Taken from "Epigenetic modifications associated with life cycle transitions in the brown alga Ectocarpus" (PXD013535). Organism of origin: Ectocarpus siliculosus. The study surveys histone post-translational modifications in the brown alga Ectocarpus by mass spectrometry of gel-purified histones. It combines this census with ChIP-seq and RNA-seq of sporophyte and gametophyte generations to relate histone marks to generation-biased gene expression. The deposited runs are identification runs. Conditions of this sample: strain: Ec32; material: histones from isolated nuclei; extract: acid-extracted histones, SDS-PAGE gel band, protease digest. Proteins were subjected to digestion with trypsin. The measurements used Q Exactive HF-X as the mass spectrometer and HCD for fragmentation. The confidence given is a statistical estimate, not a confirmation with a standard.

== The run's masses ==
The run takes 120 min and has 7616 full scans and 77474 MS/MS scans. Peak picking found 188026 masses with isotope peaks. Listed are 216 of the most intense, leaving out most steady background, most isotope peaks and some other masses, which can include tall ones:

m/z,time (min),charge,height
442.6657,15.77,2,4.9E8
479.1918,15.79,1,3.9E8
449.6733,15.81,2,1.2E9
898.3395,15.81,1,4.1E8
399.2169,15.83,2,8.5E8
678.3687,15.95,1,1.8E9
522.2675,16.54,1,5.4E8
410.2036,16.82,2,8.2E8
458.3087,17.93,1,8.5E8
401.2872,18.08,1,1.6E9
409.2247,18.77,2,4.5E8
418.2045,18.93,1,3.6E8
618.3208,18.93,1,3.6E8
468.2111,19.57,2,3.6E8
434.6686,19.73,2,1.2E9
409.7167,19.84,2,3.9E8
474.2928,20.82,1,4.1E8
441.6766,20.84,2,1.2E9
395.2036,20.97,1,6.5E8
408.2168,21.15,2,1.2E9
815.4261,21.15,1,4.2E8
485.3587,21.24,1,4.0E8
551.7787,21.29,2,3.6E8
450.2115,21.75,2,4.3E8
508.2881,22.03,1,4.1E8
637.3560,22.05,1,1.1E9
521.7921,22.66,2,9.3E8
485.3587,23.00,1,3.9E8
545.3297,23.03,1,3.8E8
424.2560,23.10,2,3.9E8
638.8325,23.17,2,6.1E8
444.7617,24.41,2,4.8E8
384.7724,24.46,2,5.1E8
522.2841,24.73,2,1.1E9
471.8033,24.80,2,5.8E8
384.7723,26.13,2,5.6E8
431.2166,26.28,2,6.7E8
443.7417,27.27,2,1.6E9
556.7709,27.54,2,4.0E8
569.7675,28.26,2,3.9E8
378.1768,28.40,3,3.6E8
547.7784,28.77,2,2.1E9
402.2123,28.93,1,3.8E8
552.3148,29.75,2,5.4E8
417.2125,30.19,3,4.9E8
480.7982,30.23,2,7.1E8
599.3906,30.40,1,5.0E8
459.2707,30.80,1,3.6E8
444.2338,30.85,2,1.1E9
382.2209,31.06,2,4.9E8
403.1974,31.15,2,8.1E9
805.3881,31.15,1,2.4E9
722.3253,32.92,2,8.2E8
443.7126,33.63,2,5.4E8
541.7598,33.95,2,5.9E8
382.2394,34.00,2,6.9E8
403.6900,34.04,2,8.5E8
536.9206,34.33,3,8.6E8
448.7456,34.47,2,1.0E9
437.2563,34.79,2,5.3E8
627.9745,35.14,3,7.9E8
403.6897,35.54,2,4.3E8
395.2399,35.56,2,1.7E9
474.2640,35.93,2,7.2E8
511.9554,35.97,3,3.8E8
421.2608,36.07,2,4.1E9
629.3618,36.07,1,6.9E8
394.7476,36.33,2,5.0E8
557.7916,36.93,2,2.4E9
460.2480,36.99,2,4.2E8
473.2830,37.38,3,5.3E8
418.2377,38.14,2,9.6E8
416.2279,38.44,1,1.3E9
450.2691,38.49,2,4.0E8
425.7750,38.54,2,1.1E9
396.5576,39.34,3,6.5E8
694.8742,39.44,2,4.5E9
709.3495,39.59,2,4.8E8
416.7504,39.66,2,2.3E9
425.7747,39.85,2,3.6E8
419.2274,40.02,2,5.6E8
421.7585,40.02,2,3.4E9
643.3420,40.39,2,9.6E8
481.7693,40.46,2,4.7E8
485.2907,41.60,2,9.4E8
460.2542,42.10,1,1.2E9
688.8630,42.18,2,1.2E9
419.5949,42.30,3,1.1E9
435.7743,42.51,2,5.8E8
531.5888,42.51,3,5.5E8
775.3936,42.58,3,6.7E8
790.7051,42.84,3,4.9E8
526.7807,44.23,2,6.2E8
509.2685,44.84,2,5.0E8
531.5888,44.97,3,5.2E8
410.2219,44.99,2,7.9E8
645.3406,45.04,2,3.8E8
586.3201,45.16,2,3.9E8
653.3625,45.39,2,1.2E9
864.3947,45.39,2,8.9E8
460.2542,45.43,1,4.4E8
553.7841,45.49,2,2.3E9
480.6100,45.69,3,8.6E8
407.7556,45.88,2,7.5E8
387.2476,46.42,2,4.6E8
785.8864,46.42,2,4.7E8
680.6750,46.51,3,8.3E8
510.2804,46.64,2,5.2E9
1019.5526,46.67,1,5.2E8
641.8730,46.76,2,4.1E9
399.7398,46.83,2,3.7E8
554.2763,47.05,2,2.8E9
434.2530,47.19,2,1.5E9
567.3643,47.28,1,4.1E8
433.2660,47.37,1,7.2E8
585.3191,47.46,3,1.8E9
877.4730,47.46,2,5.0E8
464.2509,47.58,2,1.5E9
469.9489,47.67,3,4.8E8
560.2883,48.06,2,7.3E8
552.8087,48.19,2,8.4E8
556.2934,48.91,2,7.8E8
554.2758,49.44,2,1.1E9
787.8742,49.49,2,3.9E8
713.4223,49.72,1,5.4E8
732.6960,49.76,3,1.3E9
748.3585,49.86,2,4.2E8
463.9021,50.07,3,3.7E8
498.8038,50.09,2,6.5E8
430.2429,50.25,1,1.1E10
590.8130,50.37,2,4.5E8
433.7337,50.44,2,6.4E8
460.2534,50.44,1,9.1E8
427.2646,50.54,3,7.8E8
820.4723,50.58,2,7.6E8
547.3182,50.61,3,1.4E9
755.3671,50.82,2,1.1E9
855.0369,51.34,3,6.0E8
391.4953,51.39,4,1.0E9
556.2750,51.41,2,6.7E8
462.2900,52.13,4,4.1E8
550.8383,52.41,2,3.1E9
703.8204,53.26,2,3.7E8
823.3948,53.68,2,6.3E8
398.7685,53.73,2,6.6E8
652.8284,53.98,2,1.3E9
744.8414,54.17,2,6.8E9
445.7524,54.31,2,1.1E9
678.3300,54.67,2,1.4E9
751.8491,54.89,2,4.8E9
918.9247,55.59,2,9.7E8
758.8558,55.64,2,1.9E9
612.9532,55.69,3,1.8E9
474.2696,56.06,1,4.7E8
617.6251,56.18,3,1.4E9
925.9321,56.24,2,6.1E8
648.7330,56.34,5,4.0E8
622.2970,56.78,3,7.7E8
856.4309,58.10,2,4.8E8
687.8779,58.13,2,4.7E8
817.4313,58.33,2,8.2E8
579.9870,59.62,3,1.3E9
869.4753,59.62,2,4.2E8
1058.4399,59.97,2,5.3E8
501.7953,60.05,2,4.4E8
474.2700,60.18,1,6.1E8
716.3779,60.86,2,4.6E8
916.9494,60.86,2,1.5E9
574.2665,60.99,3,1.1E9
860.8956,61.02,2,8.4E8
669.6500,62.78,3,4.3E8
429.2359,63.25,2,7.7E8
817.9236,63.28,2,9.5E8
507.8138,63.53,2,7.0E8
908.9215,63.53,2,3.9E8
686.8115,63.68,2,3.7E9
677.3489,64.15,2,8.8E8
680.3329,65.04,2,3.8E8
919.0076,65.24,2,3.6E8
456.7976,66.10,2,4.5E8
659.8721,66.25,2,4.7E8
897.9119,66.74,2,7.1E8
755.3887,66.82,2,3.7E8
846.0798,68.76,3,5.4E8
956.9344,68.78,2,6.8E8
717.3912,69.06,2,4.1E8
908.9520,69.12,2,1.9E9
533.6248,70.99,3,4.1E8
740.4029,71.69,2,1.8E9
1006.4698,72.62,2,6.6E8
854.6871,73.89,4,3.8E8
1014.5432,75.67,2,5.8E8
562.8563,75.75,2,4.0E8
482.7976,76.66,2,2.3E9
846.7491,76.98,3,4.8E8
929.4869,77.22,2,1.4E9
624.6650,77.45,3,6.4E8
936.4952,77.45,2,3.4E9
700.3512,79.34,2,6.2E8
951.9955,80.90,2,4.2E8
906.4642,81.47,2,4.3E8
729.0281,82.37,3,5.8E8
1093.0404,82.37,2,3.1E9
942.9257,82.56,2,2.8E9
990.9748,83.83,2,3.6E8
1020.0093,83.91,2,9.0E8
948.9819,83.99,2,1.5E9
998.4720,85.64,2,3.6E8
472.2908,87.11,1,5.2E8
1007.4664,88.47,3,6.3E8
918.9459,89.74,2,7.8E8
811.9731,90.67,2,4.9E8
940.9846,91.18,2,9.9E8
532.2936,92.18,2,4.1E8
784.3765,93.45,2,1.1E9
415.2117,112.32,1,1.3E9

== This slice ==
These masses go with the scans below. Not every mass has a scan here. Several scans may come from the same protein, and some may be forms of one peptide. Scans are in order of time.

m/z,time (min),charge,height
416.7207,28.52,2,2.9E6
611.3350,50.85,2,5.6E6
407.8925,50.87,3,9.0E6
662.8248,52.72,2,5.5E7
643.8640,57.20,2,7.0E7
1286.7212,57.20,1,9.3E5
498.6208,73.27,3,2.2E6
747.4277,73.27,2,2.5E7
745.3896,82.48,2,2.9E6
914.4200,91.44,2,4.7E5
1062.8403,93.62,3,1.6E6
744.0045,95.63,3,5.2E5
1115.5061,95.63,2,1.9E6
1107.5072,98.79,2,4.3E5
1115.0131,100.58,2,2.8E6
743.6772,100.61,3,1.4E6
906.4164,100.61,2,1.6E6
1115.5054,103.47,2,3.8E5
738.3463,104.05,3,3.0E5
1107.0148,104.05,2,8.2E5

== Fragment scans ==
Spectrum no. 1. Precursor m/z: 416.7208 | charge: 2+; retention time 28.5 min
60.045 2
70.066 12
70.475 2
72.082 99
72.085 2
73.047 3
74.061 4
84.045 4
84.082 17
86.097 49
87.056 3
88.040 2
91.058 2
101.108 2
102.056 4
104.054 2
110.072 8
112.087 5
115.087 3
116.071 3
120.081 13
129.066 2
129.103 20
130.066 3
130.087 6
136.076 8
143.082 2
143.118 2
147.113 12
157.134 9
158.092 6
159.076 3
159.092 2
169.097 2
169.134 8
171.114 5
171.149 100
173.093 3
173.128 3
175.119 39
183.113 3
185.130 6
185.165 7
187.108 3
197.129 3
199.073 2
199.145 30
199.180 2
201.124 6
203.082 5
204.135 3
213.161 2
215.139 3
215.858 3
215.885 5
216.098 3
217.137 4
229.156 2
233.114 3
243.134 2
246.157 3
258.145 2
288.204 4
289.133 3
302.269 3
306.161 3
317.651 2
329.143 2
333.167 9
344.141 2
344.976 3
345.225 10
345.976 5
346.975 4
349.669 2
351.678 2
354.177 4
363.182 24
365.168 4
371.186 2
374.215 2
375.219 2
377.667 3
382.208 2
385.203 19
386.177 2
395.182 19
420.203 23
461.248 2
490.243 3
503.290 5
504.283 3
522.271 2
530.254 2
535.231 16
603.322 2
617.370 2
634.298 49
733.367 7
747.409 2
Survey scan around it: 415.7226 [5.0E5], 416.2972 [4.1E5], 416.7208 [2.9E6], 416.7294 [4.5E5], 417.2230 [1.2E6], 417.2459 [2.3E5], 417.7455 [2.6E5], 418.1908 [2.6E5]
Annotated peaks: {"y1": 175.119, "y2": 306.161, "y3": 420.203, "y4": 535.231, "y5": 634.298, "y5++": 317.651, "y6": 733.367, "b2": 199.145, "y1-NH3": 158.092, "y2-NH3": 289.133, "a2": 171.149, "imm. V": 72.082, "imm. N": 87.056, "imm. D": 88.040, "imm. M": 104.054, "imm. R-NH3": 112.087}
Sequences that fit:
1. VVVDNMR (almost certain, 99%)
From: Haloacid dehalogenase-like hydrolase (Esi_0080_0016, D7G792)

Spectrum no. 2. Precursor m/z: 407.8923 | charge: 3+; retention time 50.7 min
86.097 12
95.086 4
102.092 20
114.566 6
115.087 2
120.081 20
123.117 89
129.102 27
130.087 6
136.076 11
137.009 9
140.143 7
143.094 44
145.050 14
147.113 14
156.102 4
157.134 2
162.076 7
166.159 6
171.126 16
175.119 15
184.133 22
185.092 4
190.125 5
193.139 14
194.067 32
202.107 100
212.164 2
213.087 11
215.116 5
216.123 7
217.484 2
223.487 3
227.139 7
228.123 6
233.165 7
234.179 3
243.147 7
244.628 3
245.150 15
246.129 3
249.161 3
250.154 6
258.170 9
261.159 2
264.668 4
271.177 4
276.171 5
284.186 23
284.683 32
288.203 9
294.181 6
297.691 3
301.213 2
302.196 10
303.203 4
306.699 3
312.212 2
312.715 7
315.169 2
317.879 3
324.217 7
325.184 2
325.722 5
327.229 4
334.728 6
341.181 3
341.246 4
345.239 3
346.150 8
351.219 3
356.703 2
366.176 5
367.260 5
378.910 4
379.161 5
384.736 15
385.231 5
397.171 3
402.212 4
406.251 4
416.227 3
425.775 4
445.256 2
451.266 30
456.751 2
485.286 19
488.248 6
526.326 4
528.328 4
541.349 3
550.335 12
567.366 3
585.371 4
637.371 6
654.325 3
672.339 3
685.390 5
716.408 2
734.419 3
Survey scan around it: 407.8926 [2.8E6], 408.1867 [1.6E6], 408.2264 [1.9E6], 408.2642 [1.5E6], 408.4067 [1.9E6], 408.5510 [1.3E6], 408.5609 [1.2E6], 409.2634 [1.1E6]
Annotated peaks: {"y1": 175.119, "y2": 288.203, "y3": 451.266, "y4": 550.335, "y5": 637.371, "y6": 734.419, "b2": 276.171, "b4": 488.248, "b4++": 244.628, "b6": 672.339, "y2-NH3": 271.177, "y6-H2O": 716.408, "y7-H2O++": 416.227, "b6-H2O": 654.325, "precursor-NH3+++": 402.212, "imm. L/I": 86.097, "imm. F": 120.081, "imm. Y": 136.076}
Sequences that fit:
1. FKPDPSVYLR (almost certain, 99%)
From: Haloacid dehalogenase-like hydrolase (Esi_0080_0016, D7G792)

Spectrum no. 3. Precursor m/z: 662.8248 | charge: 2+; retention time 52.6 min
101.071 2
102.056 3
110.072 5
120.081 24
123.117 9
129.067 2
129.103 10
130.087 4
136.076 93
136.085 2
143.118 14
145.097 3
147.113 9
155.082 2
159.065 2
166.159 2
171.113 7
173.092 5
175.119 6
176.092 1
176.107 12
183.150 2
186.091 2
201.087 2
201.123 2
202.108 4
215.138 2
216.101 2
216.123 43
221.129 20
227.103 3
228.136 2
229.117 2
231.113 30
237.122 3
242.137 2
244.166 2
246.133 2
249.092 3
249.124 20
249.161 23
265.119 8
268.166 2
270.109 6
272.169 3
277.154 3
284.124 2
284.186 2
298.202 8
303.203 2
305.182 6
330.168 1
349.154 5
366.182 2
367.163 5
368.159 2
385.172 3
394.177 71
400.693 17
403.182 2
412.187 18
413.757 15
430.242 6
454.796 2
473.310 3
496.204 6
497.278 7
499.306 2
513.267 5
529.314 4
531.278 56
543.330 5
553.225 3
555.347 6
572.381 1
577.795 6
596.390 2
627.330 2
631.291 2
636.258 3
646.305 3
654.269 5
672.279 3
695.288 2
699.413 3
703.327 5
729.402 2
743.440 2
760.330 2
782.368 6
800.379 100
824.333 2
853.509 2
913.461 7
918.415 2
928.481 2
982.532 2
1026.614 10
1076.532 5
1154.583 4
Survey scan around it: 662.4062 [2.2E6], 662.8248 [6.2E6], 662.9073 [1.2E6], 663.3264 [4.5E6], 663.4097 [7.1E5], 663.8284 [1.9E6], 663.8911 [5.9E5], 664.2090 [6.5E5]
Annotated peaks: {"y1": 147.113, "y3": 305.182, "y5": 531.278, "y6": 646.305, "y7": 703.327, "y8": 800.379, "y8++": 400.693, "y9": 913.461, "y10": 1076.532, "b2": 249.124, "b3": 412.187, "y1-H2O": 129.103, "y1-NH3": 130.087, "y5-H2O": 513.267, "y8-H2O": 782.368, "b2-H2O": 231.113, "b3-H2O": 394.177, "a2": 221.129, "internal-PG": 155.082, "internal-PE": 227.103, "internal-TY-CO": 237.122, "internal-YI-CO": 249.161, "internal-TY": 265.119, "internal-IPG": 268.166, "internal-PGD": 270.109, "internal-YI": 277.154, "internal-PEG": 284.124, "internal-PGDP": 367.163, "internal-PEGT": 385.172, "internal-PGDPE": 496.204, "internal-PGDPEG": 553.225, "imm. E": 102.056, "imm. F": 120.081, "imm. Y": 136.076}
Sequences that fit:
1. FTYIPGDPEGTK (almost certain, 99%)
From: Glucose sorbosone dehydrogenase (Esi_0576_0011, D7G4P3)

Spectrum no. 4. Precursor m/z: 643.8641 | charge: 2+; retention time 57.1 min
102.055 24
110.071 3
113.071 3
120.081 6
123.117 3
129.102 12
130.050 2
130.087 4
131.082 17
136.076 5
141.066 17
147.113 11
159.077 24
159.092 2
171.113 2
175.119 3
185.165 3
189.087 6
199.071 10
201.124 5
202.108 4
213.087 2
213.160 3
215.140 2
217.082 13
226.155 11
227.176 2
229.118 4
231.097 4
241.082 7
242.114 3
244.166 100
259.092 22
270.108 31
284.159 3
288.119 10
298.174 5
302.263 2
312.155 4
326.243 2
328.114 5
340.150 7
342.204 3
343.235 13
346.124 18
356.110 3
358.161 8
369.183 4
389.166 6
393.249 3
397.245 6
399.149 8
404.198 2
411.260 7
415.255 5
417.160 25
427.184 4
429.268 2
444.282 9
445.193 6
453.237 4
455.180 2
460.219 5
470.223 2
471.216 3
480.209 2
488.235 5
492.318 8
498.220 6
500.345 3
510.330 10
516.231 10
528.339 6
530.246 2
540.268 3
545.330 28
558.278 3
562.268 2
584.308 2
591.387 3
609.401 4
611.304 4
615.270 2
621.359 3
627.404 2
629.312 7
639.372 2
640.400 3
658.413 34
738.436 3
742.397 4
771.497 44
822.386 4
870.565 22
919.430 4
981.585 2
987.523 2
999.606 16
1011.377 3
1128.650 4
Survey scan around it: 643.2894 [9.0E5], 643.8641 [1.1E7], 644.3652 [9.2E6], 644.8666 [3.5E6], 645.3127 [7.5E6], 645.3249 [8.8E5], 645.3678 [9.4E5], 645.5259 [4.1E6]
Annotated peaks: {"y1": 147.113, "y2": 244.166, "y3": 343.235, "y4": 444.282, "y5": 545.330, "y6": 658.413, "y7": 771.497, "y8": 870.565, "y9": 999.606, "y10": 1128.650, "b2": 159.077, "b3": 288.119, "b4": 417.160, "b5": 516.231, "b6": 629.312, "b7": 742.397, "y1-H2O": 129.102, "y1-NH3": 130.087, "y2-H2O": 226.155, "y6-H2O": 640.400, "b2-H2O": 141.066, "b3-H2O": 270.108, "b4-H2O": 399.149, "b5-H2O": 498.220, "b6-H2O": 611.304, "a2": 131.082, "a4": 389.166, "a5": 488.235, "internal-VL-CO": 185.165, "internal-SE-CO": 189.087, "internal-SE-H2O": 199.071, "internal-TV": 201.124, "internal-VL": 213.160, "internal-LT": 215.140, "internal-SE": 217.082, "internal-LL": 227.176, "internal-EV": 229.118, "internal-EE-CO": 231.097, "internal-EE-H2O": 241.082, "internal-EE": 259.092, "internal-TVP": 298.174, "internal-VLL": 326.243, "internal-SEE-H2O": 328.114, "internal-EEV-H2O": 340.150, "internal-EVL": 342.204, "internal-SEE": 346.124, "internal-EEV": 358.161, "internal-LTTV": 415.255, "internal-LLTT": 429.268, "internal-SEEV": 445.193, "imm. E": 102.055}
Sequences that fit:
1. ASEEVLLTTVPK (almost certain, 99%)
From: Glucose sorbosone dehydrogenase (Esi_0576_0011, D7G4P3)

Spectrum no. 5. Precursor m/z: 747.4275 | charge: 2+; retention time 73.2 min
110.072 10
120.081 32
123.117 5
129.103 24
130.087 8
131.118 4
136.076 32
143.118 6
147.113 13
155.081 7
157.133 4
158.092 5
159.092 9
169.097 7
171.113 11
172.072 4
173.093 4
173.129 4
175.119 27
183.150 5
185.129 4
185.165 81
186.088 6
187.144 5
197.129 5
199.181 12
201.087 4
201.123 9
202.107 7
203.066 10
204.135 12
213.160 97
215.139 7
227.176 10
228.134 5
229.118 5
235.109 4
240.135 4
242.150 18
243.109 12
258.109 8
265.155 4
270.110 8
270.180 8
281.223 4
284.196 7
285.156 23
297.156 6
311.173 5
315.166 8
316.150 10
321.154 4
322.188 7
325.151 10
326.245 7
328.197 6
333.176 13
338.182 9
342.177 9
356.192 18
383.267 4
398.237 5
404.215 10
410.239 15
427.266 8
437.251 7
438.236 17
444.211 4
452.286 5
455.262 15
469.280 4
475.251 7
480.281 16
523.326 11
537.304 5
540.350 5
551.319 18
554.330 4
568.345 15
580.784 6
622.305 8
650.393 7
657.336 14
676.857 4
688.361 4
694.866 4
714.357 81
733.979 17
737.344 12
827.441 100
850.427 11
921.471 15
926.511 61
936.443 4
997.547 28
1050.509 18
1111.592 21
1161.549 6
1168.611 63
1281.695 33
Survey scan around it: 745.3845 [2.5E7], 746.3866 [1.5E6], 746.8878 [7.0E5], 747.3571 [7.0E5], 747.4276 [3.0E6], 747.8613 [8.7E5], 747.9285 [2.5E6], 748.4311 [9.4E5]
Annotated peaks: {"y1": 175.119, "y2": 338.182, "y3": 437.251, "y5": 657.336, "y6": 714.357, "y7": 827.441, "y8": 926.511, "y9": 997.547, "y10": 1111.592, "y11": 1168.611, "y12": 1281.695, "b2": 213.160, "b3": 326.245, "b4": 383.267, "b6": 568.345, "y1-NH3": 158.092, "y2-NH3": 321.154, "b5-NH3": 480.281, "b6-NH3": 551.319, "b7-NH3": 650.393, "a2": 185.165, "a6": 540.350, "internal-LG-CO": 143.118, "internal-LG": 171.113, "internal-GN": 172.072, "internal-NA": 186.088, "internal-LL-CO": 199.181, "internal-LL": 227.176, "internal-IGG": 228.134, "internal-GNA": 243.109, "internal-VIG": 270.180, "internal-LLG": 284.196, "internal-LGN": 285.156, "internal-GNAV": 342.177, "internal-LGNA": 356.192, "internal-LLGN": 398.237, "imm. Y": 136.076}
Sequences that fit:
1. VLLGNAVIGGYVYR (almost certain, 99%)
From: Glucose sorbosone dehydrogenase (Esi_0576_0011, D7G4P3)

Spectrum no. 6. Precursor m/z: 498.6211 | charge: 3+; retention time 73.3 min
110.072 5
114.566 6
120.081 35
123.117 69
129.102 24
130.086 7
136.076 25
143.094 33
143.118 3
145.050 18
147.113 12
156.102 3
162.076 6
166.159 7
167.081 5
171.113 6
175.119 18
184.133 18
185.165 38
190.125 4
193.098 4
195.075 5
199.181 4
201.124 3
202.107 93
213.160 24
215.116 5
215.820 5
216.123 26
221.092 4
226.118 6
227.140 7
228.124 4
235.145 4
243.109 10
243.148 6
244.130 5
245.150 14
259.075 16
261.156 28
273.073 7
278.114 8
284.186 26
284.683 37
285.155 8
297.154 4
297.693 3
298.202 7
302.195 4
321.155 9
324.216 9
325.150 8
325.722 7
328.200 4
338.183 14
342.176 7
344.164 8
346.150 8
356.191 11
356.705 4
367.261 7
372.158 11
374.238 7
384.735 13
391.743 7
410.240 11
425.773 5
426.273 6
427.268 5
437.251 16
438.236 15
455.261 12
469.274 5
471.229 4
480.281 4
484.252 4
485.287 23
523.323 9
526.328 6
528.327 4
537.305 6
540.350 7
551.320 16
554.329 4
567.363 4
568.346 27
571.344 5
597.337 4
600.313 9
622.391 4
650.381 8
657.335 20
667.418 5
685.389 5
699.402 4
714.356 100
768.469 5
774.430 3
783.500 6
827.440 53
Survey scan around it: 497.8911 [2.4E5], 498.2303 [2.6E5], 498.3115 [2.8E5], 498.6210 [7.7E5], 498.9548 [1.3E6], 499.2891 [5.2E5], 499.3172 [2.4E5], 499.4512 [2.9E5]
Same neutral mass as scan 5, in a different charge state and at about the same time. The peaks in common include that scan's b2, b6, y1, y2, y3, y5, y6 and y7.
Annotated peaks: {"y1": 175.119, "y2": 338.183, "y3": 437.251, "y4": 600.313, "y5": 657.335, "y6": 714.356, "y7": 827.440, "b2": 213.160, "b6": 568.346, "b7": 667.418, "y2-NH3": 321.155, "b5-NH3": 480.281, "b6-NH3": 551.320, "b7-NH3": 650.381, "a2": 185.165, "a6": 540.350, "internal-GNA": 243.109, "internal-GGY": 278.114, "internal-LGN": 285.155, "internal-GNAV": 342.176, "internal-LGNA": 356.191, "imm. Y": 136.076}
Sequences that fit:
1. VLLGNAVIGGYVYR (almost certain, 99%)
From: Glucose sorbosone dehydrogenase (Esi_0576_0011, D7G4P3)

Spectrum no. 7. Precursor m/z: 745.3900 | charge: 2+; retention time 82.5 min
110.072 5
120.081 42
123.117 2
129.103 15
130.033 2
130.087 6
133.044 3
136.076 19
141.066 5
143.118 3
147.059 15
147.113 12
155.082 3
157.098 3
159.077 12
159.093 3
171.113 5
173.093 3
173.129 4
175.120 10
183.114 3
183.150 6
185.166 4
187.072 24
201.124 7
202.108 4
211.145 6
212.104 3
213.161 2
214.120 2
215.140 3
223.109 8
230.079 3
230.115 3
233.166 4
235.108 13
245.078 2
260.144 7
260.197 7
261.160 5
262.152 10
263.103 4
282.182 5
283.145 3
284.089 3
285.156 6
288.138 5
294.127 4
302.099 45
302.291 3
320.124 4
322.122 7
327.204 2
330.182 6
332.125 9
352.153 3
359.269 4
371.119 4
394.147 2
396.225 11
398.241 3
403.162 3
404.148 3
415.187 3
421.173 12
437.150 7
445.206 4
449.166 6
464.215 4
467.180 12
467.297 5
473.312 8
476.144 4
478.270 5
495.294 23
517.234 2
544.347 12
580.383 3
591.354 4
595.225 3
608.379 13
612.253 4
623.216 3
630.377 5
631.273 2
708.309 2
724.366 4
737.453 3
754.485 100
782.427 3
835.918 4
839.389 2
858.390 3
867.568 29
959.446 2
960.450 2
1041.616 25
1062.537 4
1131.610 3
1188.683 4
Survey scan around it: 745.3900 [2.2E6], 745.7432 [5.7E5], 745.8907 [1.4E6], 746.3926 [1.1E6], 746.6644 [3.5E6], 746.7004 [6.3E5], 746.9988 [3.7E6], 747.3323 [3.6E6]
Annotated peaks: {"y1": 147.113, "y2": 260.197, "y3": 359.269, "y4": 473.312, "y5": 544.347, "y7": 754.485, "y8": 867.568, "y9": 1041.616, "y10": 1188.683, "b2": 187.072, "b3": 302.099, "b4": 449.166, "b5": 623.216, "y1-H2O": 129.103, "y1-NH3": 130.087, "y7-NH3": 737.453, "b3-H2O": 284.089, "a2": 159.077, "a4": 421.173, "internal-LP-CO": 183.150, "internal-VI-CO": 185.166, "internal-LP": 211.145, "internal-VI": 213.161, "internal-NV": 214.120, "internal-DF-CO": 235.108, "internal-ED": 245.078, "internal-C[Propionamide]L-CO": 260.144, "internal-DF": 263.103, "internal-PIA": 282.182, "internal-ANV": 285.156, "internal-C[Propionamide]L": 288.138, "internal-FC[Propionamide]-CO": 294.127, "internal-FC[Propionamide]": 322.122, "internal-NVI": 327.204, "internal-PIAN": 396.225, "internal-IANV": 398.241, "internal-DFC[Propionamide]": 437.150, "internal-PIANV": 495.294, "internal-PIANVI": 608.379, "imm. F": 120.081}
Sequences that fit:
1. GEDFC[Propionamide]LPIANVIK (highly likely, 90%)
From: Haloacid dehalogenase-like hydrolase (Esi_0080_0016, D7G792)

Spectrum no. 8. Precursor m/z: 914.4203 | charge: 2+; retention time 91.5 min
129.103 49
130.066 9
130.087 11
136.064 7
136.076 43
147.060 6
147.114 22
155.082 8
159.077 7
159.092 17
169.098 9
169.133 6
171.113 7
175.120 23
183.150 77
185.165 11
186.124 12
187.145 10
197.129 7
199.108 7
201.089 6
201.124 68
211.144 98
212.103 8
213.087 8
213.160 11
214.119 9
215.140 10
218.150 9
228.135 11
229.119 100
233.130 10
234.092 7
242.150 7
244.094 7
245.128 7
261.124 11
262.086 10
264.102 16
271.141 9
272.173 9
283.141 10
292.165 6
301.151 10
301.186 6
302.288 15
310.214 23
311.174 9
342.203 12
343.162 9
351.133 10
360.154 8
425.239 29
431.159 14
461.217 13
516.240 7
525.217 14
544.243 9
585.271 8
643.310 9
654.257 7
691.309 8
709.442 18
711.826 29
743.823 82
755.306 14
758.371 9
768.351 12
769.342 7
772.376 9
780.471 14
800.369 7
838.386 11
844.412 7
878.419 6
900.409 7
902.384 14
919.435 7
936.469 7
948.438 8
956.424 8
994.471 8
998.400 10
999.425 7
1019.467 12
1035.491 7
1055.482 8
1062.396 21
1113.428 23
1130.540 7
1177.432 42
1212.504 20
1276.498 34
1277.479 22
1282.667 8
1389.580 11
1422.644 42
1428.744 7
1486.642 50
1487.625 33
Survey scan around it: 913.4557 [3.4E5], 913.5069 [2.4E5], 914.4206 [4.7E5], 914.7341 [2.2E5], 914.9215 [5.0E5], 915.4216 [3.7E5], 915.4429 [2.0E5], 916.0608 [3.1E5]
Annotated peaks: {"y1": 147.114, "y2": 218.150, "y4": 525.217, "y5": 654.257, "y6": 755.306, "y7": 902.384, "y8": 1062.396, "y9": 1177.432, "y10": 1276.498, "y11": 1389.580, "y12": 1486.642, "y12++": 743.823, "y13++": 800.369, "b2": 229.119, "b3": 342.203, "y1-H2O": 129.103, "y1-NH3": 130.087, "y3-CH4SO": 301.186, "y4-CH4SO": 461.217, "y6-CH4SO": 691.309, "y8-CH4SO": 998.400, "y9-CH4SO": 1113.428, "y10-CH4SO": 1212.504, "y12-CH4SO": 1422.644, "y12-CH4SO++": 711.826, "a2": 201.124, "internal-PLV": 310.214, "internal-PLVD": 425.239, "internal-PLVDC[Carbamidomethyl]": 585.271}
Sequences that fit:
1. DLIPLVDC[Carbamidomethyl]FTEC[Carbamidomethyl]M[Oxidation]AK (almost certain, 99%)
From: Haloacid dehalogenase-like hydrolase (Esi_0080_0016, D7G792)

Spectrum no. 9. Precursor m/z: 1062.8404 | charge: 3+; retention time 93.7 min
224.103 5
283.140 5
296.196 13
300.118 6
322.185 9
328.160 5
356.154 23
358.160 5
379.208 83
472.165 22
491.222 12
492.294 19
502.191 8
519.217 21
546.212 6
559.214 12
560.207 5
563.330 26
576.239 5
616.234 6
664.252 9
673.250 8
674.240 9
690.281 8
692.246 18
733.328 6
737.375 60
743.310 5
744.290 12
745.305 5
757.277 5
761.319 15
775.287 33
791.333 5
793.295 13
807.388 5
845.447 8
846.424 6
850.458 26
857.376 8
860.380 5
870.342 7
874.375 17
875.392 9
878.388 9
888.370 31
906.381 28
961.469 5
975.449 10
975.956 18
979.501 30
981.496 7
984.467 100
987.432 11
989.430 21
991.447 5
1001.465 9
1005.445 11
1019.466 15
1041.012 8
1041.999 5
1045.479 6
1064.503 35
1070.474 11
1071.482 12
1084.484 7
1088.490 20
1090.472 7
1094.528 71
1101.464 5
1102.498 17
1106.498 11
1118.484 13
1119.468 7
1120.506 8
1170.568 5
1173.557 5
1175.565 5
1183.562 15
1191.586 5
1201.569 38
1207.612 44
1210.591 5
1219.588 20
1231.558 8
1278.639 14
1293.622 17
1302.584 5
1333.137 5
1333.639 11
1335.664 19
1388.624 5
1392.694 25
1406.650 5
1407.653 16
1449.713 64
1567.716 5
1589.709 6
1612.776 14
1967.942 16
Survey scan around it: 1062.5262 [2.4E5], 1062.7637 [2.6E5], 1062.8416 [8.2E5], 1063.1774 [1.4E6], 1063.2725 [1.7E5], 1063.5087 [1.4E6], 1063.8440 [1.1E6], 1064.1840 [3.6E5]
Annotated peaks: {"y2": 322.185, "y3": 379.208, "y4": 492.294, "y5": 563.330, "y6": 737.375, "y7": 850.458, "y8": 979.501, "y9": 1094.528, "y10": 1207.612, "y11": 1278.639, "y12": 1335.664, "y13": 1392.694, "y14": 1449.713, "y15": 1612.776, "y19": 1967.942, "y19++": 984.467, "y20++": 1041.012, "y23++": 1201.569, "y27++": 1388.624, "b10": 1005.445, "b11": 1106.498, "b12": 1219.588, "y19-H2O++": 975.449, "y19-NH3++": 975.956, "b3-H2O": 296.196, "b10-H2O": 987.432, "b11-H2O": 1088.490, "a12": 1191.586, "internal-PSD": 300.118, "internal-PSGN": 356.154, "internal-LDE": 358.160, "internal-PSDGD": 472.165, "internal-PSGNY": 519.217, "internal-PSGNYG": 576.239}
Sequences that fit:
1. ITVPSDGDGYTIPSGNYGGGALDEIC[Propionamide]AIGFR (highly likely, 90%)
From: Glucose sorbosone dehydrogenase (Esi_0576_0011, D7G4P3)

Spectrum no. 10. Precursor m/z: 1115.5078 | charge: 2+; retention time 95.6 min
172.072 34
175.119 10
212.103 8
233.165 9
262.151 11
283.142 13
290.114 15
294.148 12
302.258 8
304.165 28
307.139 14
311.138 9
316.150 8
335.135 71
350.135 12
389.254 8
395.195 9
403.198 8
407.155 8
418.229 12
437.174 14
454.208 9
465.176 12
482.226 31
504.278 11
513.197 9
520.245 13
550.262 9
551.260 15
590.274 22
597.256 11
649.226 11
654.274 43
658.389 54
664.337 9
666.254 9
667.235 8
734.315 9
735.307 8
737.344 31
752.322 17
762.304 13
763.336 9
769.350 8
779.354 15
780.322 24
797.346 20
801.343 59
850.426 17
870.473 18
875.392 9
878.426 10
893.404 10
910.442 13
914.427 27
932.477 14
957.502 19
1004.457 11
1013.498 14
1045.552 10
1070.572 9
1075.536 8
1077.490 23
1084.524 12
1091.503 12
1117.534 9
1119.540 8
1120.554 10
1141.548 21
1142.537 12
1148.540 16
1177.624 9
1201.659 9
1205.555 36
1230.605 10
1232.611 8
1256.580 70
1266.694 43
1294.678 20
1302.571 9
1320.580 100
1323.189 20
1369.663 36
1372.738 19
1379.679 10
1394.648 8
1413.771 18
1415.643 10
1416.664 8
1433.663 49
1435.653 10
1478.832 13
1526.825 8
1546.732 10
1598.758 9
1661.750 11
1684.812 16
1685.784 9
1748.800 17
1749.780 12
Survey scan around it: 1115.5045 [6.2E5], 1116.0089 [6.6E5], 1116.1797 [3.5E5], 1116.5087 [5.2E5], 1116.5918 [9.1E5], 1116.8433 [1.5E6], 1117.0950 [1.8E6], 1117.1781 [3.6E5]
Annotated peaks: {"y2": 294.148, "y3": 395.195, "y4": 482.226, "y5": 597.256, "y6": 654.274, "y7": 801.343, "y8": 914.427, "y9": 1077.490, "y10": 1148.540, "y11": 1205.555, "y12": 1320.580, "y13": 1433.663, "y14": 1546.732, "b2": 172.072, "b3": 335.135, "b7": 797.346, "b8": 910.442, "b16": 1748.800, "y4-CH4SO": 418.229, "y6-CH4SO": 590.274, "y7-CH4SO": 737.344, "y8-CH4SO": 850.426, "y9-CH4SO": 1013.498, "y10-CH4SO": 1084.524, "y11-CH4SO": 1141.548, "y12-CH4SO": 1256.580, "y12-H2O": 1302.571, "y13-CH4SO": 1369.663, "y13-H2O": 1415.643, "y16-CH4SO": 1684.812, "b4-NH3": 465.176, "b6-H2O": 666.254, "b6-NH3": 667.235, "b7-NH3": 780.322, "b8-NH3": 893.404, "a3": 307.139, "a7": 769.350, "internal-SDL": 316.150, "internal-FSD": 350.135, "internal-N[Deamidated]GAY": 407.155, "internal-YFSD": 513.197}
Sequences that fit:
1. GNYFSDLLN[Deamidated]GAYIFGDSTM[Oxidation]K (almost certain, 99%)
From: Glucose sorbosone dehydrogenase (Esi_0576_0011, D7G4P3)

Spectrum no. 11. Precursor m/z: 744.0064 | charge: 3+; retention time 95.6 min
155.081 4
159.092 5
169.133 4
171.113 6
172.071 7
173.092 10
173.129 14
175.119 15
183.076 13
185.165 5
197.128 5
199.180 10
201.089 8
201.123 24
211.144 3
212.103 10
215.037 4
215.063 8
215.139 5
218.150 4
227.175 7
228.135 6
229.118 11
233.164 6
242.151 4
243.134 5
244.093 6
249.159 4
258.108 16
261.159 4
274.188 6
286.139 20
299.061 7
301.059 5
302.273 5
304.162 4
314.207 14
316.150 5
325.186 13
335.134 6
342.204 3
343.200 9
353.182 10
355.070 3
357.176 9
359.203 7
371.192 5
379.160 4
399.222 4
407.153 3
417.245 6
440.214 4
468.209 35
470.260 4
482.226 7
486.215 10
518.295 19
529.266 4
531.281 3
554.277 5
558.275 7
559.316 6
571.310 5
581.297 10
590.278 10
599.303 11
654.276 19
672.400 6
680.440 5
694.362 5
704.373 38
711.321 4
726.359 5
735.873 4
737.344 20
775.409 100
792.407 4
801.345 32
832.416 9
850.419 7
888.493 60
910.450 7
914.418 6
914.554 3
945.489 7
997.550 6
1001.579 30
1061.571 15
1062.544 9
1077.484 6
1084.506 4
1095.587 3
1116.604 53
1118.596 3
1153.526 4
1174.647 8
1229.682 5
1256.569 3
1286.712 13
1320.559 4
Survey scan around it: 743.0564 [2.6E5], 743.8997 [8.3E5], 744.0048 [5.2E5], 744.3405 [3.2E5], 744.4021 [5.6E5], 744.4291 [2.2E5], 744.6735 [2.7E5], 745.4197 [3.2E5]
Annotated peaks: {"y4": 482.226, "y6": 654.276, "y7": 801.345, "y8": 914.418, "y9": 1077.484, "y12": 1320.559, "b2": 172.071, "b3": 335.134, "b11": 1153.526, "y6-CH4SO": 590.278, "y7-CH4SO": 737.344, "y12-CH4SO": 1256.569}
Sequences that fit:
1. GNYFSDLLN[Deamidated]GAYIFGDSTM[Oxidation]K (about even, 50%)
From: Glucose sorbosone dehydrogenase (Esi_0576_0011, D7G4P3), if the peptide is right

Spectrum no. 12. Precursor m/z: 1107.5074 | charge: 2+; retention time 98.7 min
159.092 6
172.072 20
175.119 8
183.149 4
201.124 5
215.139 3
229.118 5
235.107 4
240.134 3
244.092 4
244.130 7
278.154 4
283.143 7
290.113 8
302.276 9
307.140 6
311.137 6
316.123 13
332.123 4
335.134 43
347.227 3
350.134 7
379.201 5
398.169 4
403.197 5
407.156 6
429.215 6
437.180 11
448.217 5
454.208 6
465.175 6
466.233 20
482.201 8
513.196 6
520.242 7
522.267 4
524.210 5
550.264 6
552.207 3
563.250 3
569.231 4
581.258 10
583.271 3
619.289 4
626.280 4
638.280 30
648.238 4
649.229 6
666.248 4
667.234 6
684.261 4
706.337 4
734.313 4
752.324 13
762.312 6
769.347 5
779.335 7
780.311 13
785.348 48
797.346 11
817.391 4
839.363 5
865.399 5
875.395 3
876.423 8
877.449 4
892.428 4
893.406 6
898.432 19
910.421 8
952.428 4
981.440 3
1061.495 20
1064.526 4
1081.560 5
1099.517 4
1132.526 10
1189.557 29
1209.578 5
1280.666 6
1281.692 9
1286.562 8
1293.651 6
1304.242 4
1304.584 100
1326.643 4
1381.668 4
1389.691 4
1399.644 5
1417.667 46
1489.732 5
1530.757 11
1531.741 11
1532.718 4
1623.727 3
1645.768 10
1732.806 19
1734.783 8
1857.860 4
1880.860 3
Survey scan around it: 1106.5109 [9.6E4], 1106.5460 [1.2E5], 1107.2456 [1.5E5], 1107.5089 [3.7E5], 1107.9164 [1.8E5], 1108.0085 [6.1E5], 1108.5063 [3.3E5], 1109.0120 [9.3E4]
Against scan 10, the neutral mass is about 16.00 Da lighter. Recurring here: scan 10's b2, b3, b7 and b8. Moved by the same mass: scan 10's y2 to 278.154, y3 to 379.201, y4 to 466.233, y5 to 581.258, y6 to 638.280.
Annotated peaks: {"y2": 278.154, "y3": 379.201, "y4": 466.233, "y5": 581.258, "y6": 638.280, "y7": 785.348, "y8": 898.432, "y9": 1061.495, "y10": 1132.526, "y11": 1189.557, "y12": 1304.584, "y13": 1417.667, "y14": 1530.757, "y15": 1645.768, "y16": 1732.806, "b2": 172.072, "b3": 335.134, "b4": 482.201, "b5": 569.231, "b6": 684.261, "b7": 797.346, "b8": 910.421, "y4-H2O": 448.217, "y5-H2O": 563.250, "y12-H2O": 1286.562, "y13-H2O": 1399.644, "b4-NH3": 465.175, "b5-NH3": 552.207, "b6-H2O": 666.248, "b6-NH3": 667.234, "b7-H2O": 779.335, "b7-NH3": 780.311, "b8-H2O": 892.428, "b8-NH3": 893.406, "a3": 307.140, "a4": 454.208, "a7": 769.347, "internal-DL-CO": 201.124, "internal-DL": 229.118, "internal-FS": 235.107, "internal-N[Deamidated]GA": 244.092, "internal-YF-CO": 283.143, "internal-YF": 311.137, "internal-FSD-H2O": 332.123, "internal-FSD": 350.134, "internal-YFS": 398.169, "internal-N[Deamidated]GAY": 407.156, "internal-YFSD": 513.196}
Sequences that fit:
1. GNYFSDLLN[Deamidated]GAYIFGDSTMK (almost certain, 99%)
From: Glucose sorbosone dehydrogenase (Esi_0576_0011, D7G4P3)

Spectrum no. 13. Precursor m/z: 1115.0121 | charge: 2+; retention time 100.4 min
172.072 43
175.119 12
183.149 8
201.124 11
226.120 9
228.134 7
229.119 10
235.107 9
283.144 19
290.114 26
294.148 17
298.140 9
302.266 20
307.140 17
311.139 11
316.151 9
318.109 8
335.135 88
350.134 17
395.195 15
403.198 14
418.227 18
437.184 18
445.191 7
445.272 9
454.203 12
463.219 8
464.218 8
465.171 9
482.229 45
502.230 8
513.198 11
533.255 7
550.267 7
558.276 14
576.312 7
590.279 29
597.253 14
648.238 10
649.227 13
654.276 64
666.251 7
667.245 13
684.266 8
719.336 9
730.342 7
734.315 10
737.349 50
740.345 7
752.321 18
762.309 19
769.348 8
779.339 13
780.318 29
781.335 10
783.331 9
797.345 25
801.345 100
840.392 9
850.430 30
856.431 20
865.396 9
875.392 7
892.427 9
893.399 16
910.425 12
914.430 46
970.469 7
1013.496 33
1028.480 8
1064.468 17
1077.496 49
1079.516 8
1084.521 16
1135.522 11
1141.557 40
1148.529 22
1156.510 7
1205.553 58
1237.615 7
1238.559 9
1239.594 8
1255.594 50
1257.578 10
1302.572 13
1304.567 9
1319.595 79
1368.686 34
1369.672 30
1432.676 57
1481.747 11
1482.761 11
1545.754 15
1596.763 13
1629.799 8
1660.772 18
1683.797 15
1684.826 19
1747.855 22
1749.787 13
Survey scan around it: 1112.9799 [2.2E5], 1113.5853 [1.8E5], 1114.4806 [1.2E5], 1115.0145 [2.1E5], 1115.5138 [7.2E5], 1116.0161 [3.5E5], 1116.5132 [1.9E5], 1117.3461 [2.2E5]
Relative to scan 10, this peptide measures about 0.99 Da lighter. The peaks in common include scan 10's y4, y5, y6, y7, y8, y9, y10 and y11. Shifted by that mass: that scan's y12 to 1319.595, y13 to 1432.676, y14 to 1545.754.
Annotated peaks: {"y2": 294.148, "y3": 395.195, "y4": 482.229, "y5": 597.253, "y6": 654.276, "y7": 801.345, "y8": 914.430, "y9": 1077.496, "y10": 1148.529, "y11": 1205.553, "y12": 1319.595, "y13": 1432.676, "y14": 1545.754, "y15": 1660.772, "b2": 172.072, "b3": 335.135, "b6": 684.266, "b7": 797.345, "b8": 910.425, "y4-CH4SO": 418.227, "y4-H2O": 464.218, "y5-CH4SO": 533.255, "y6-CH4SO": 590.279, "y7-CH4SO": 737.349, "y7-H2O": 783.331, "y8-CH4SO": 850.430, "y9-CH4SO": 1013.496, "y11-CH4SO": 1141.557, "y12-CH4SO": 1255.594, "y12-NH3": 1302.572, "y13-CH4SO": 1368.686, "b3-NH3": 318.109, "b4-NH3": 465.171, "b6-H2O": 666.251, "b7-H2O": 779.339, "b7-NH3": 780.318, "b8-H2O": 892.427, "b8-NH3": 893.399, "b10-NH3": 1064.468, "a3": 307.140, "a7": 769.348, "internal-DL-CO": 201.124, "internal-LN": 228.134, "internal-DL": 229.119, "internal-FS": 235.107, "internal-YF-CO": 283.144, "internal-SDL-H2O": 298.140, "internal-YF": 311.139, "internal-SDL": 316.151, "internal-FSD": 350.134, "internal-FSDL": 463.219, "internal-YFSD": 513.198}
Sequences that fit:
1. GNYFSDLLNGAYIFGDSTM[Oxidation]K (almost certain, 99%)
From: Glucose sorbosone dehydrogenase (Esi_0576_0011, D7G4P3)

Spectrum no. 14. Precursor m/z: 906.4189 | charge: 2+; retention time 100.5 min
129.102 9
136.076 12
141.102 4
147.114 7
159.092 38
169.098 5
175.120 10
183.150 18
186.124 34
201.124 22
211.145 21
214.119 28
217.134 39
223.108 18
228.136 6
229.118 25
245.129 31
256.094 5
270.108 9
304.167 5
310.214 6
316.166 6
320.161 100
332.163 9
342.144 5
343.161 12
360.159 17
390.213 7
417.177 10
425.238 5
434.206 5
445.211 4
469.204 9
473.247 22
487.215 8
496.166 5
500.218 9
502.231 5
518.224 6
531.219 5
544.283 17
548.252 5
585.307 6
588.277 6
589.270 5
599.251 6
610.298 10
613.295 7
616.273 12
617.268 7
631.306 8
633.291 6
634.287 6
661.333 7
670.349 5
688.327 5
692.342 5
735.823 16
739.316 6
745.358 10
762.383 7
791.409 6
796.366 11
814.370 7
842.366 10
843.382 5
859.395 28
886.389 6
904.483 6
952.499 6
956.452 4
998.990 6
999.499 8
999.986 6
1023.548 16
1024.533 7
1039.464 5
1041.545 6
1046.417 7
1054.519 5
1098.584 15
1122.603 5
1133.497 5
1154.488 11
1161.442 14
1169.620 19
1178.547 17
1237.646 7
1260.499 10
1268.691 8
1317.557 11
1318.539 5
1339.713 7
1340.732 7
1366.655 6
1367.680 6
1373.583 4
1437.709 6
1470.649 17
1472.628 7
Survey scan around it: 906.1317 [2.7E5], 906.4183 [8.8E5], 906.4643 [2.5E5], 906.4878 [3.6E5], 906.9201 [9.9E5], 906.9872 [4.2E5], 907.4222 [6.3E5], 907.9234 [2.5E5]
Relative to scan 8, this peptide measures about 16.00 Da lighter. The peaks in common include that scan's b2 and y1. Moved by the same mass: that scan's y6 to 739.316, y7 to 886.389, y9 to 1161.442, y10 to 1260.499, y11 to 1373.583.
Annotated peaks: {"y1": 147.114, "y6": 739.316, "y7": 886.389, "y8": 1046.417, "y9": 1161.442, "y10": 1260.499, "y11": 1373.583, "y12": 1470.649, "y12++": 735.823, "b2": 229.118, "y1-H2O": 129.102, "y3-NH3": 332.163, "a2": 201.124}
Sequences that fit:
1. DLIPLVDC[Carbamidomethyl]FTEC[Carbamidomethyl]MAK (highly likely, 90%)
From: Haloacid dehalogenase-like hydrolase (Esi_0080_0016, D7G792)

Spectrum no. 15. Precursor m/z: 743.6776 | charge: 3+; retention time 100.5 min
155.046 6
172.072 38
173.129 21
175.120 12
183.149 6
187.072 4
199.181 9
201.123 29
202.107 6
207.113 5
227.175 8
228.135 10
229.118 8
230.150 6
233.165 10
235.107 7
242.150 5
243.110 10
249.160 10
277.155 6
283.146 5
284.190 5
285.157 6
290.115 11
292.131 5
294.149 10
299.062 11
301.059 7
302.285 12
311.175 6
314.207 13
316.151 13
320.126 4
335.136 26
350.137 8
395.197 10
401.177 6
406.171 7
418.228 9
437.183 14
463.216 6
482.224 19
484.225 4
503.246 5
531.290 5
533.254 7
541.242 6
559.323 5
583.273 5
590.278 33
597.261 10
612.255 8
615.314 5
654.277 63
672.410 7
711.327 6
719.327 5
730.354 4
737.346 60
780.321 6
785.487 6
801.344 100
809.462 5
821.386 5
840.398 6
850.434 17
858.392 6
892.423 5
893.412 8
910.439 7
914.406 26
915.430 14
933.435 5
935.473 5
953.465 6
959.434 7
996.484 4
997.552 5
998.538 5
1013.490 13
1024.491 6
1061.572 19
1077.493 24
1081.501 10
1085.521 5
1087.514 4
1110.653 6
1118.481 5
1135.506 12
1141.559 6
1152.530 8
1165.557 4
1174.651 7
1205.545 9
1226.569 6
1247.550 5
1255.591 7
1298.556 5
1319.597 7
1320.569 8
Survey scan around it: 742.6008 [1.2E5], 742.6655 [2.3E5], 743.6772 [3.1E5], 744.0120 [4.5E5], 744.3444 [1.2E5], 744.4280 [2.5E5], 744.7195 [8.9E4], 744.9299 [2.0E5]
Same neutral mass as scan 13, at another charge and at about the same time. The peaks in common include that scan's y3, y4, y5, y6, y7, y9, y11 and y12.
Annotated peaks: {"y2": 294.149, "y3": 395.197, "y4": 482.224, "y5": 597.261, "y6": 654.277, "y7": 801.344, "y7++": 401.177, "y9": 1077.493, "y11": 1205.545, "y12": 1319.597, "b2": 172.072, "b3": 335.136, "b8": 910.439, "b9": 1024.491, "b10": 1081.501, "b11": 1152.530, "y2-CH4SO": 230.150, "y4-CH4SO": 418.228, "y5-CH4SO": 533.254, "y6-CH4SO": 590.278, "y7-CH4SO": 737.346, "y8-CH4SO": 850.434, "y9-CH4SO": 1013.490, "y11-CH4SO": 1141.559, "y12-CH4SO": 1255.591, "b2-NH3": 155.046, "b7-NH3": 780.321, "b8-H2O": 892.423, "b8-NH3": 893.412, "b11-NH3": 1135.506, "b12-NH3": 1298.556, "a9": 996.484, "internal-NGA": 243.110, "internal-LNG": 285.157, "internal-GAY": 292.131, "internal-SDL": 316.151, "internal-FGD": 320.126, "internal-FSD": 350.137, "internal-NGAY": 406.171, "internal-FSDL": 463.216}
Sequences that fit:
1. GNYFSDLLNGAYIFGDSTM[Oxidation]K (almost certain, 99%)
From: Glucose sorbosone dehydrogenase (Esi_0576_0011, D7G4P3)
Apparently also in the isolation window: TVLIM[Oxidation]ELINNIAK (2+, m/z 744.43): b2 201.123, b3 314.207, y5 559.323, y7 785.487, y9 1061.572, y10 1174.651

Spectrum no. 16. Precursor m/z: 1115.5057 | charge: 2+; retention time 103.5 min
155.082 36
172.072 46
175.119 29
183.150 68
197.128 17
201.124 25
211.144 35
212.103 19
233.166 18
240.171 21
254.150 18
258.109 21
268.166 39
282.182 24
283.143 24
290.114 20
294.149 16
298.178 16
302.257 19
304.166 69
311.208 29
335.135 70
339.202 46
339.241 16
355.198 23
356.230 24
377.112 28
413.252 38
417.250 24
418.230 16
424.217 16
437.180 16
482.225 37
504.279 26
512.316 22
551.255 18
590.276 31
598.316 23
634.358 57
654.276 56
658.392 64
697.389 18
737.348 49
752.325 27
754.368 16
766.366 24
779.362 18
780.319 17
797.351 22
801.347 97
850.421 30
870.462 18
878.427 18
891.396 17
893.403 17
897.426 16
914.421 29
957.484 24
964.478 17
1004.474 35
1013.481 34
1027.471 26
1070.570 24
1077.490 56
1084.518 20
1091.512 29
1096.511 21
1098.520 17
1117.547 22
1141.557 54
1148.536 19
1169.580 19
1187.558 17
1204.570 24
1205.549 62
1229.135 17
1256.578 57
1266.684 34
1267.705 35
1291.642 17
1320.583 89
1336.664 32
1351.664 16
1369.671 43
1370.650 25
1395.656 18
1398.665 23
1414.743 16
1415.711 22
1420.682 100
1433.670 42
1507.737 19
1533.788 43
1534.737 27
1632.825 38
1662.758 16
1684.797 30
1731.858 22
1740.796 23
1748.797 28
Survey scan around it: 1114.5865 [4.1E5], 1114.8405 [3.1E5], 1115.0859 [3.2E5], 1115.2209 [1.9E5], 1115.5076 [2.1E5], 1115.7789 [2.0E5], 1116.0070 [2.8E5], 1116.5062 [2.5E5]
The same precursor as scan 10, but 8 min later. Recurring here: scan 10's y6, y7, y8, y9, y10, y11, y12 and y13.
Annotated peaks: {"y2": 294.149, "y4": 482.225, "y6": 654.276, "y7": 801.347, "y8": 914.421, "y9": 1077.490, "y10": 1148.536, "y11": 1205.549, "y12": 1320.583, "y13": 1433.670, "b2": 172.072, "b3": 335.135, "b7": 797.351, "b16": 1748.797, "y4-CH4SO": 418.230, "y6-CH4SO": 590.276, "y7-CH4SO": 737.348, "y11-CH4SO": 1141.557, "y11-H2O": 1187.558, "y12-CH4SO": 1256.578, "y13-CH4SO": 1369.671, "b7-NH3": 780.319, "b8-NH3": 893.403}
Sequences that fit:
1. GNYFSDLLN[Deamidated]GAYIFGDSTM[Oxidation]K (almost certain, 99%)
From: Glucose sorbosone dehydrogenase (Esi_0576_0011, D7G4P3)

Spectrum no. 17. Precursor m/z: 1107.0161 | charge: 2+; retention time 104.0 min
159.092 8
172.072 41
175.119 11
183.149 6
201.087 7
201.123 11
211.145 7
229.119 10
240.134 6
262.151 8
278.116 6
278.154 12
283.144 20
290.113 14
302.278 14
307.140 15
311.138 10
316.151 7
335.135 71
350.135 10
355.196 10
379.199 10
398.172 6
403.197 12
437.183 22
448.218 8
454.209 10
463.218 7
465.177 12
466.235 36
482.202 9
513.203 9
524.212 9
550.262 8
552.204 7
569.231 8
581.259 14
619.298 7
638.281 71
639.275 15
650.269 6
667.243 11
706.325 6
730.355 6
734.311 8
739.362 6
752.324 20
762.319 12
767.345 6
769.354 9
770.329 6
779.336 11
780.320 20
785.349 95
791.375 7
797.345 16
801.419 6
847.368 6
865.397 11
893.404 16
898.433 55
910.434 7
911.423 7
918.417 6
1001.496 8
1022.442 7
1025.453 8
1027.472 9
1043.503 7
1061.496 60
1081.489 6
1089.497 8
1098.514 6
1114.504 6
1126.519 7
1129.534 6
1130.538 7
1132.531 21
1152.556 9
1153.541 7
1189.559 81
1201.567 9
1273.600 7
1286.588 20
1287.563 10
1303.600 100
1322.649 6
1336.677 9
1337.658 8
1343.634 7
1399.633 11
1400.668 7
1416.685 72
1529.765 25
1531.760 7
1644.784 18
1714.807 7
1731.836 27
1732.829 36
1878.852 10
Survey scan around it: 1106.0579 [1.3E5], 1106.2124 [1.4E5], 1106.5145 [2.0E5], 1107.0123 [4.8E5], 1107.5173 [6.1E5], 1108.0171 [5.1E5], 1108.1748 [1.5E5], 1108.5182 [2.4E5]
Compared with scan 12, the neutral mass is about 0.98 Da lighter. Recurring here: that scan's y4, y5, y6, y7, y8, y9, y10 and y11. Shifted by that mass: scan 12's y12 to 1303.600, y13 to 1416.685, y14 to 1529.765, y15 to 1644.784, y16 to 1731.836.
Annotated peaks: {"y2": 278.154, "y3": 379.199, "y4": 466.235, "y5": 581.259, "y6": 638.281, "y7": 785.349, "y8": 898.433, "y9": 1061.496, "y10": 1132.531, "y11": 1189.559, "y12": 1303.600, "y13": 1416.685, "y14": 1529.765, "y15": 1644.784, "y16": 1731.836, "b2": 172.072, "b3": 335.135, "b4": 482.202, "b5": 569.231, "b7": 797.345, "b8": 910.434, "b10": 1081.489, "y4-H2O": 448.218, "y7-H2O": 767.345, "y16-NH3": 1714.807, "b4-NH3": 465.177, "b5-NH3": 552.204, "b6-NH3": 667.243, "b7-H2O": 779.336, "b7-NH3": 780.320, "b8-NH3": 893.404, "a3": 307.140, "a4": 454.209, "a7": 769.354, "precursor-NH3++": 1098.514, "internal-DL-CO": 201.123, "internal-DL": 229.119, "internal-YF-CO": 283.144, "internal-YF": 311.138, "internal-SDL": 316.151, "internal-FSD": 350.135, "internal-YFS": 398.172, "internal-FSDL": 463.218, "y16 isotope": 1732.829}
Sequences that fit:
1. GNYFSDLLNGAYIFGDSTMK (almost certain, 99%)
From: Glucose sorbosone dehydrogenase (Esi_0576_0011, D7G4P3)

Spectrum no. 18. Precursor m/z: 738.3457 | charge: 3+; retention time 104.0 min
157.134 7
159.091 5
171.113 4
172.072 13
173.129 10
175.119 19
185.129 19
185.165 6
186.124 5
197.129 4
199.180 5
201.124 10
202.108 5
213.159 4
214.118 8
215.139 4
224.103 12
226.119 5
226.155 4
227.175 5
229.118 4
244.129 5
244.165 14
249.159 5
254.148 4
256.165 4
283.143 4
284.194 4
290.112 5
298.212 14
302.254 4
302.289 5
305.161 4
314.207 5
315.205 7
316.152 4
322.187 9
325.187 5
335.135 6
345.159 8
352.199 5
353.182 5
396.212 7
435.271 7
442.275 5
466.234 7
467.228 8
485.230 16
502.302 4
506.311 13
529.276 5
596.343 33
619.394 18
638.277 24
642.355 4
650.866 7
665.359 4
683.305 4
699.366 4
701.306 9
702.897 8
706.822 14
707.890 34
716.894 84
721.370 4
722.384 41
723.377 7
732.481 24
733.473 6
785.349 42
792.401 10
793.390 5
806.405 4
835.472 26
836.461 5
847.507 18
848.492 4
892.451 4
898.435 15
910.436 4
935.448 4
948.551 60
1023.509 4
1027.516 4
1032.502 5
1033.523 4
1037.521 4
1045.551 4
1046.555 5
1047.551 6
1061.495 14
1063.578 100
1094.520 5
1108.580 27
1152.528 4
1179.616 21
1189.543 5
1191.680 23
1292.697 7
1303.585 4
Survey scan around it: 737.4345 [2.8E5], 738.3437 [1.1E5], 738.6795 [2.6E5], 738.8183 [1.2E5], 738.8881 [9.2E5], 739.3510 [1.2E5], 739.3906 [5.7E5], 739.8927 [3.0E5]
Same neutral mass as scan 17, in a different charge state and at about the same time. The peaks in common include that scan's b8, y4, y6, y7, y8, y9, y11 and y12.
Annotated peaks: {"y4": 466.234, "y6": 638.277, "y7": 785.349, "y8": 898.435, "y9": 1061.495, "y11": 1189.543, "y12": 1303.585, "b2": 172.072, "b3": 335.135, "b8": 910.436, "b11": 1152.528}
Sequences that fit:
1. GNYFSDLLNGAYIFGDSTMK (highly likely, 90%)
From: Glucose sorbosone dehydrogenase (Esi_0576_0011, D7G4P3)

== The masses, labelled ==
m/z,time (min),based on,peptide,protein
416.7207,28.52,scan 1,VVVDNMR,Haloacid dehalogenase-like hydrolase (D7G792)
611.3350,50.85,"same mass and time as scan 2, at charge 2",FKPDPSVYLR,Haloacid dehalogenase-like hydrolase (D7G792)
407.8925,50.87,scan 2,FKPDPSVYLR,Haloacid dehalogenase-like hydrolase (D7G792)
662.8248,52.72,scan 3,FTYIPGDPEGTK,Glucose sorbosone dehydrogenase (D7G4P3)
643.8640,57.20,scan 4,ASEEVLLTTVPK,Glucose sorbosone dehydrogenase (D7G4P3)
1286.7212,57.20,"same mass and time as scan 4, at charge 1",ASEEVLLTTVPK,Glucose sorbosone dehydrogenase (D7G4P3)
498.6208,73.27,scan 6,VLLGNAVIGGYVYR,Glucose sorbosone dehydrogenase (D7G4P3)
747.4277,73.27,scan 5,VLLGNAVIGGYVYR,Glucose sorbosone dehydrogenase (D7G4P3)
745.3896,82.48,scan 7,GEDFC[Propionamide]LPIANVIK,Haloacid dehalogenase-like hydrolase (D7G792)
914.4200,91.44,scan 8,DLIPLVDC[Carbamidomethyl]FTEC[Carbamidomethyl]M[Oxidation]AK,Haloacid dehalogenase-like hydrolase (D7G792)
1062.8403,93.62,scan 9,ITVPSDGDGYTIPSGNYGGGALDEIC[Propionamide]AIGFR,Glucose sorbosone dehydrogenase (D7G4P3)
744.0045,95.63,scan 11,GNYFSDLLN[Deamidated]GAYIFGDSTM[Oxidation]K (only a guess),"Glucose sorbosone dehydrogenase (D7G4P3), if the peptide is right"
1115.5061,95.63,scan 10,GNYFSDLLN[Deamidated]GAYIFGDSTM[Oxidation]K,Glucose sorbosone dehydrogenase (D7G4P3)
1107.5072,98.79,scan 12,GNYFSDLLN[Deamidated]GAYIFGDSTMK,Glucose sorbosone dehydrogenase (D7G4P3)
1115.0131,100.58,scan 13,GNYFSDLLNGAYIFGDSTM[Oxidation]K,Glucose sorbosone dehydrogenase (D7G4P3)
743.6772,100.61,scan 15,GNYFSDLLNGAYIFGDSTM[Oxidation]K,Glucose sorbosone dehydrogenase (D7G4P3)
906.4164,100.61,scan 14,DLIPLVDC[Carbamidomethyl]FTEC[Carbamidomethyl]MAK,Haloacid dehalogenase-like hydrolase (D7G792)
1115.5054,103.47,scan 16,GNYFSDLLN[Deamidated]GAYIFGDSTM[Oxidation]K,Glucose sorbosone dehydrogenase (D7G4P3)
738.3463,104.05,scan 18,GNYFSDLLNGAYIFGDSTMK,Glucose sorbosone dehydrogenase (D7G4P3)
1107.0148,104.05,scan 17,GNYFSDLLNGAYIFGDSTMK,Glucose sorbosone dehydrogenase (D7G4P3)

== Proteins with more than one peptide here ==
- Scans 1, 2, 7, 8 and 14: 4 peptides of Haloacid dehalogenase-like hydrolase (Esi_0080_0016, D7G792). These scans cover residues 292-301 and 362-396 of its 405 residues.
- Scans 3, 4, 5, 6, 9, 10, 12, 13, 15, 16, 17 and 18: 5 peptides of Glucose sorbosone dehydrogenase (Esi_0576_0011, D7G4P3). These scans cover residues 271-294, 349-379 and 477-510 of its 688 residues. Scan 11 may belong here too.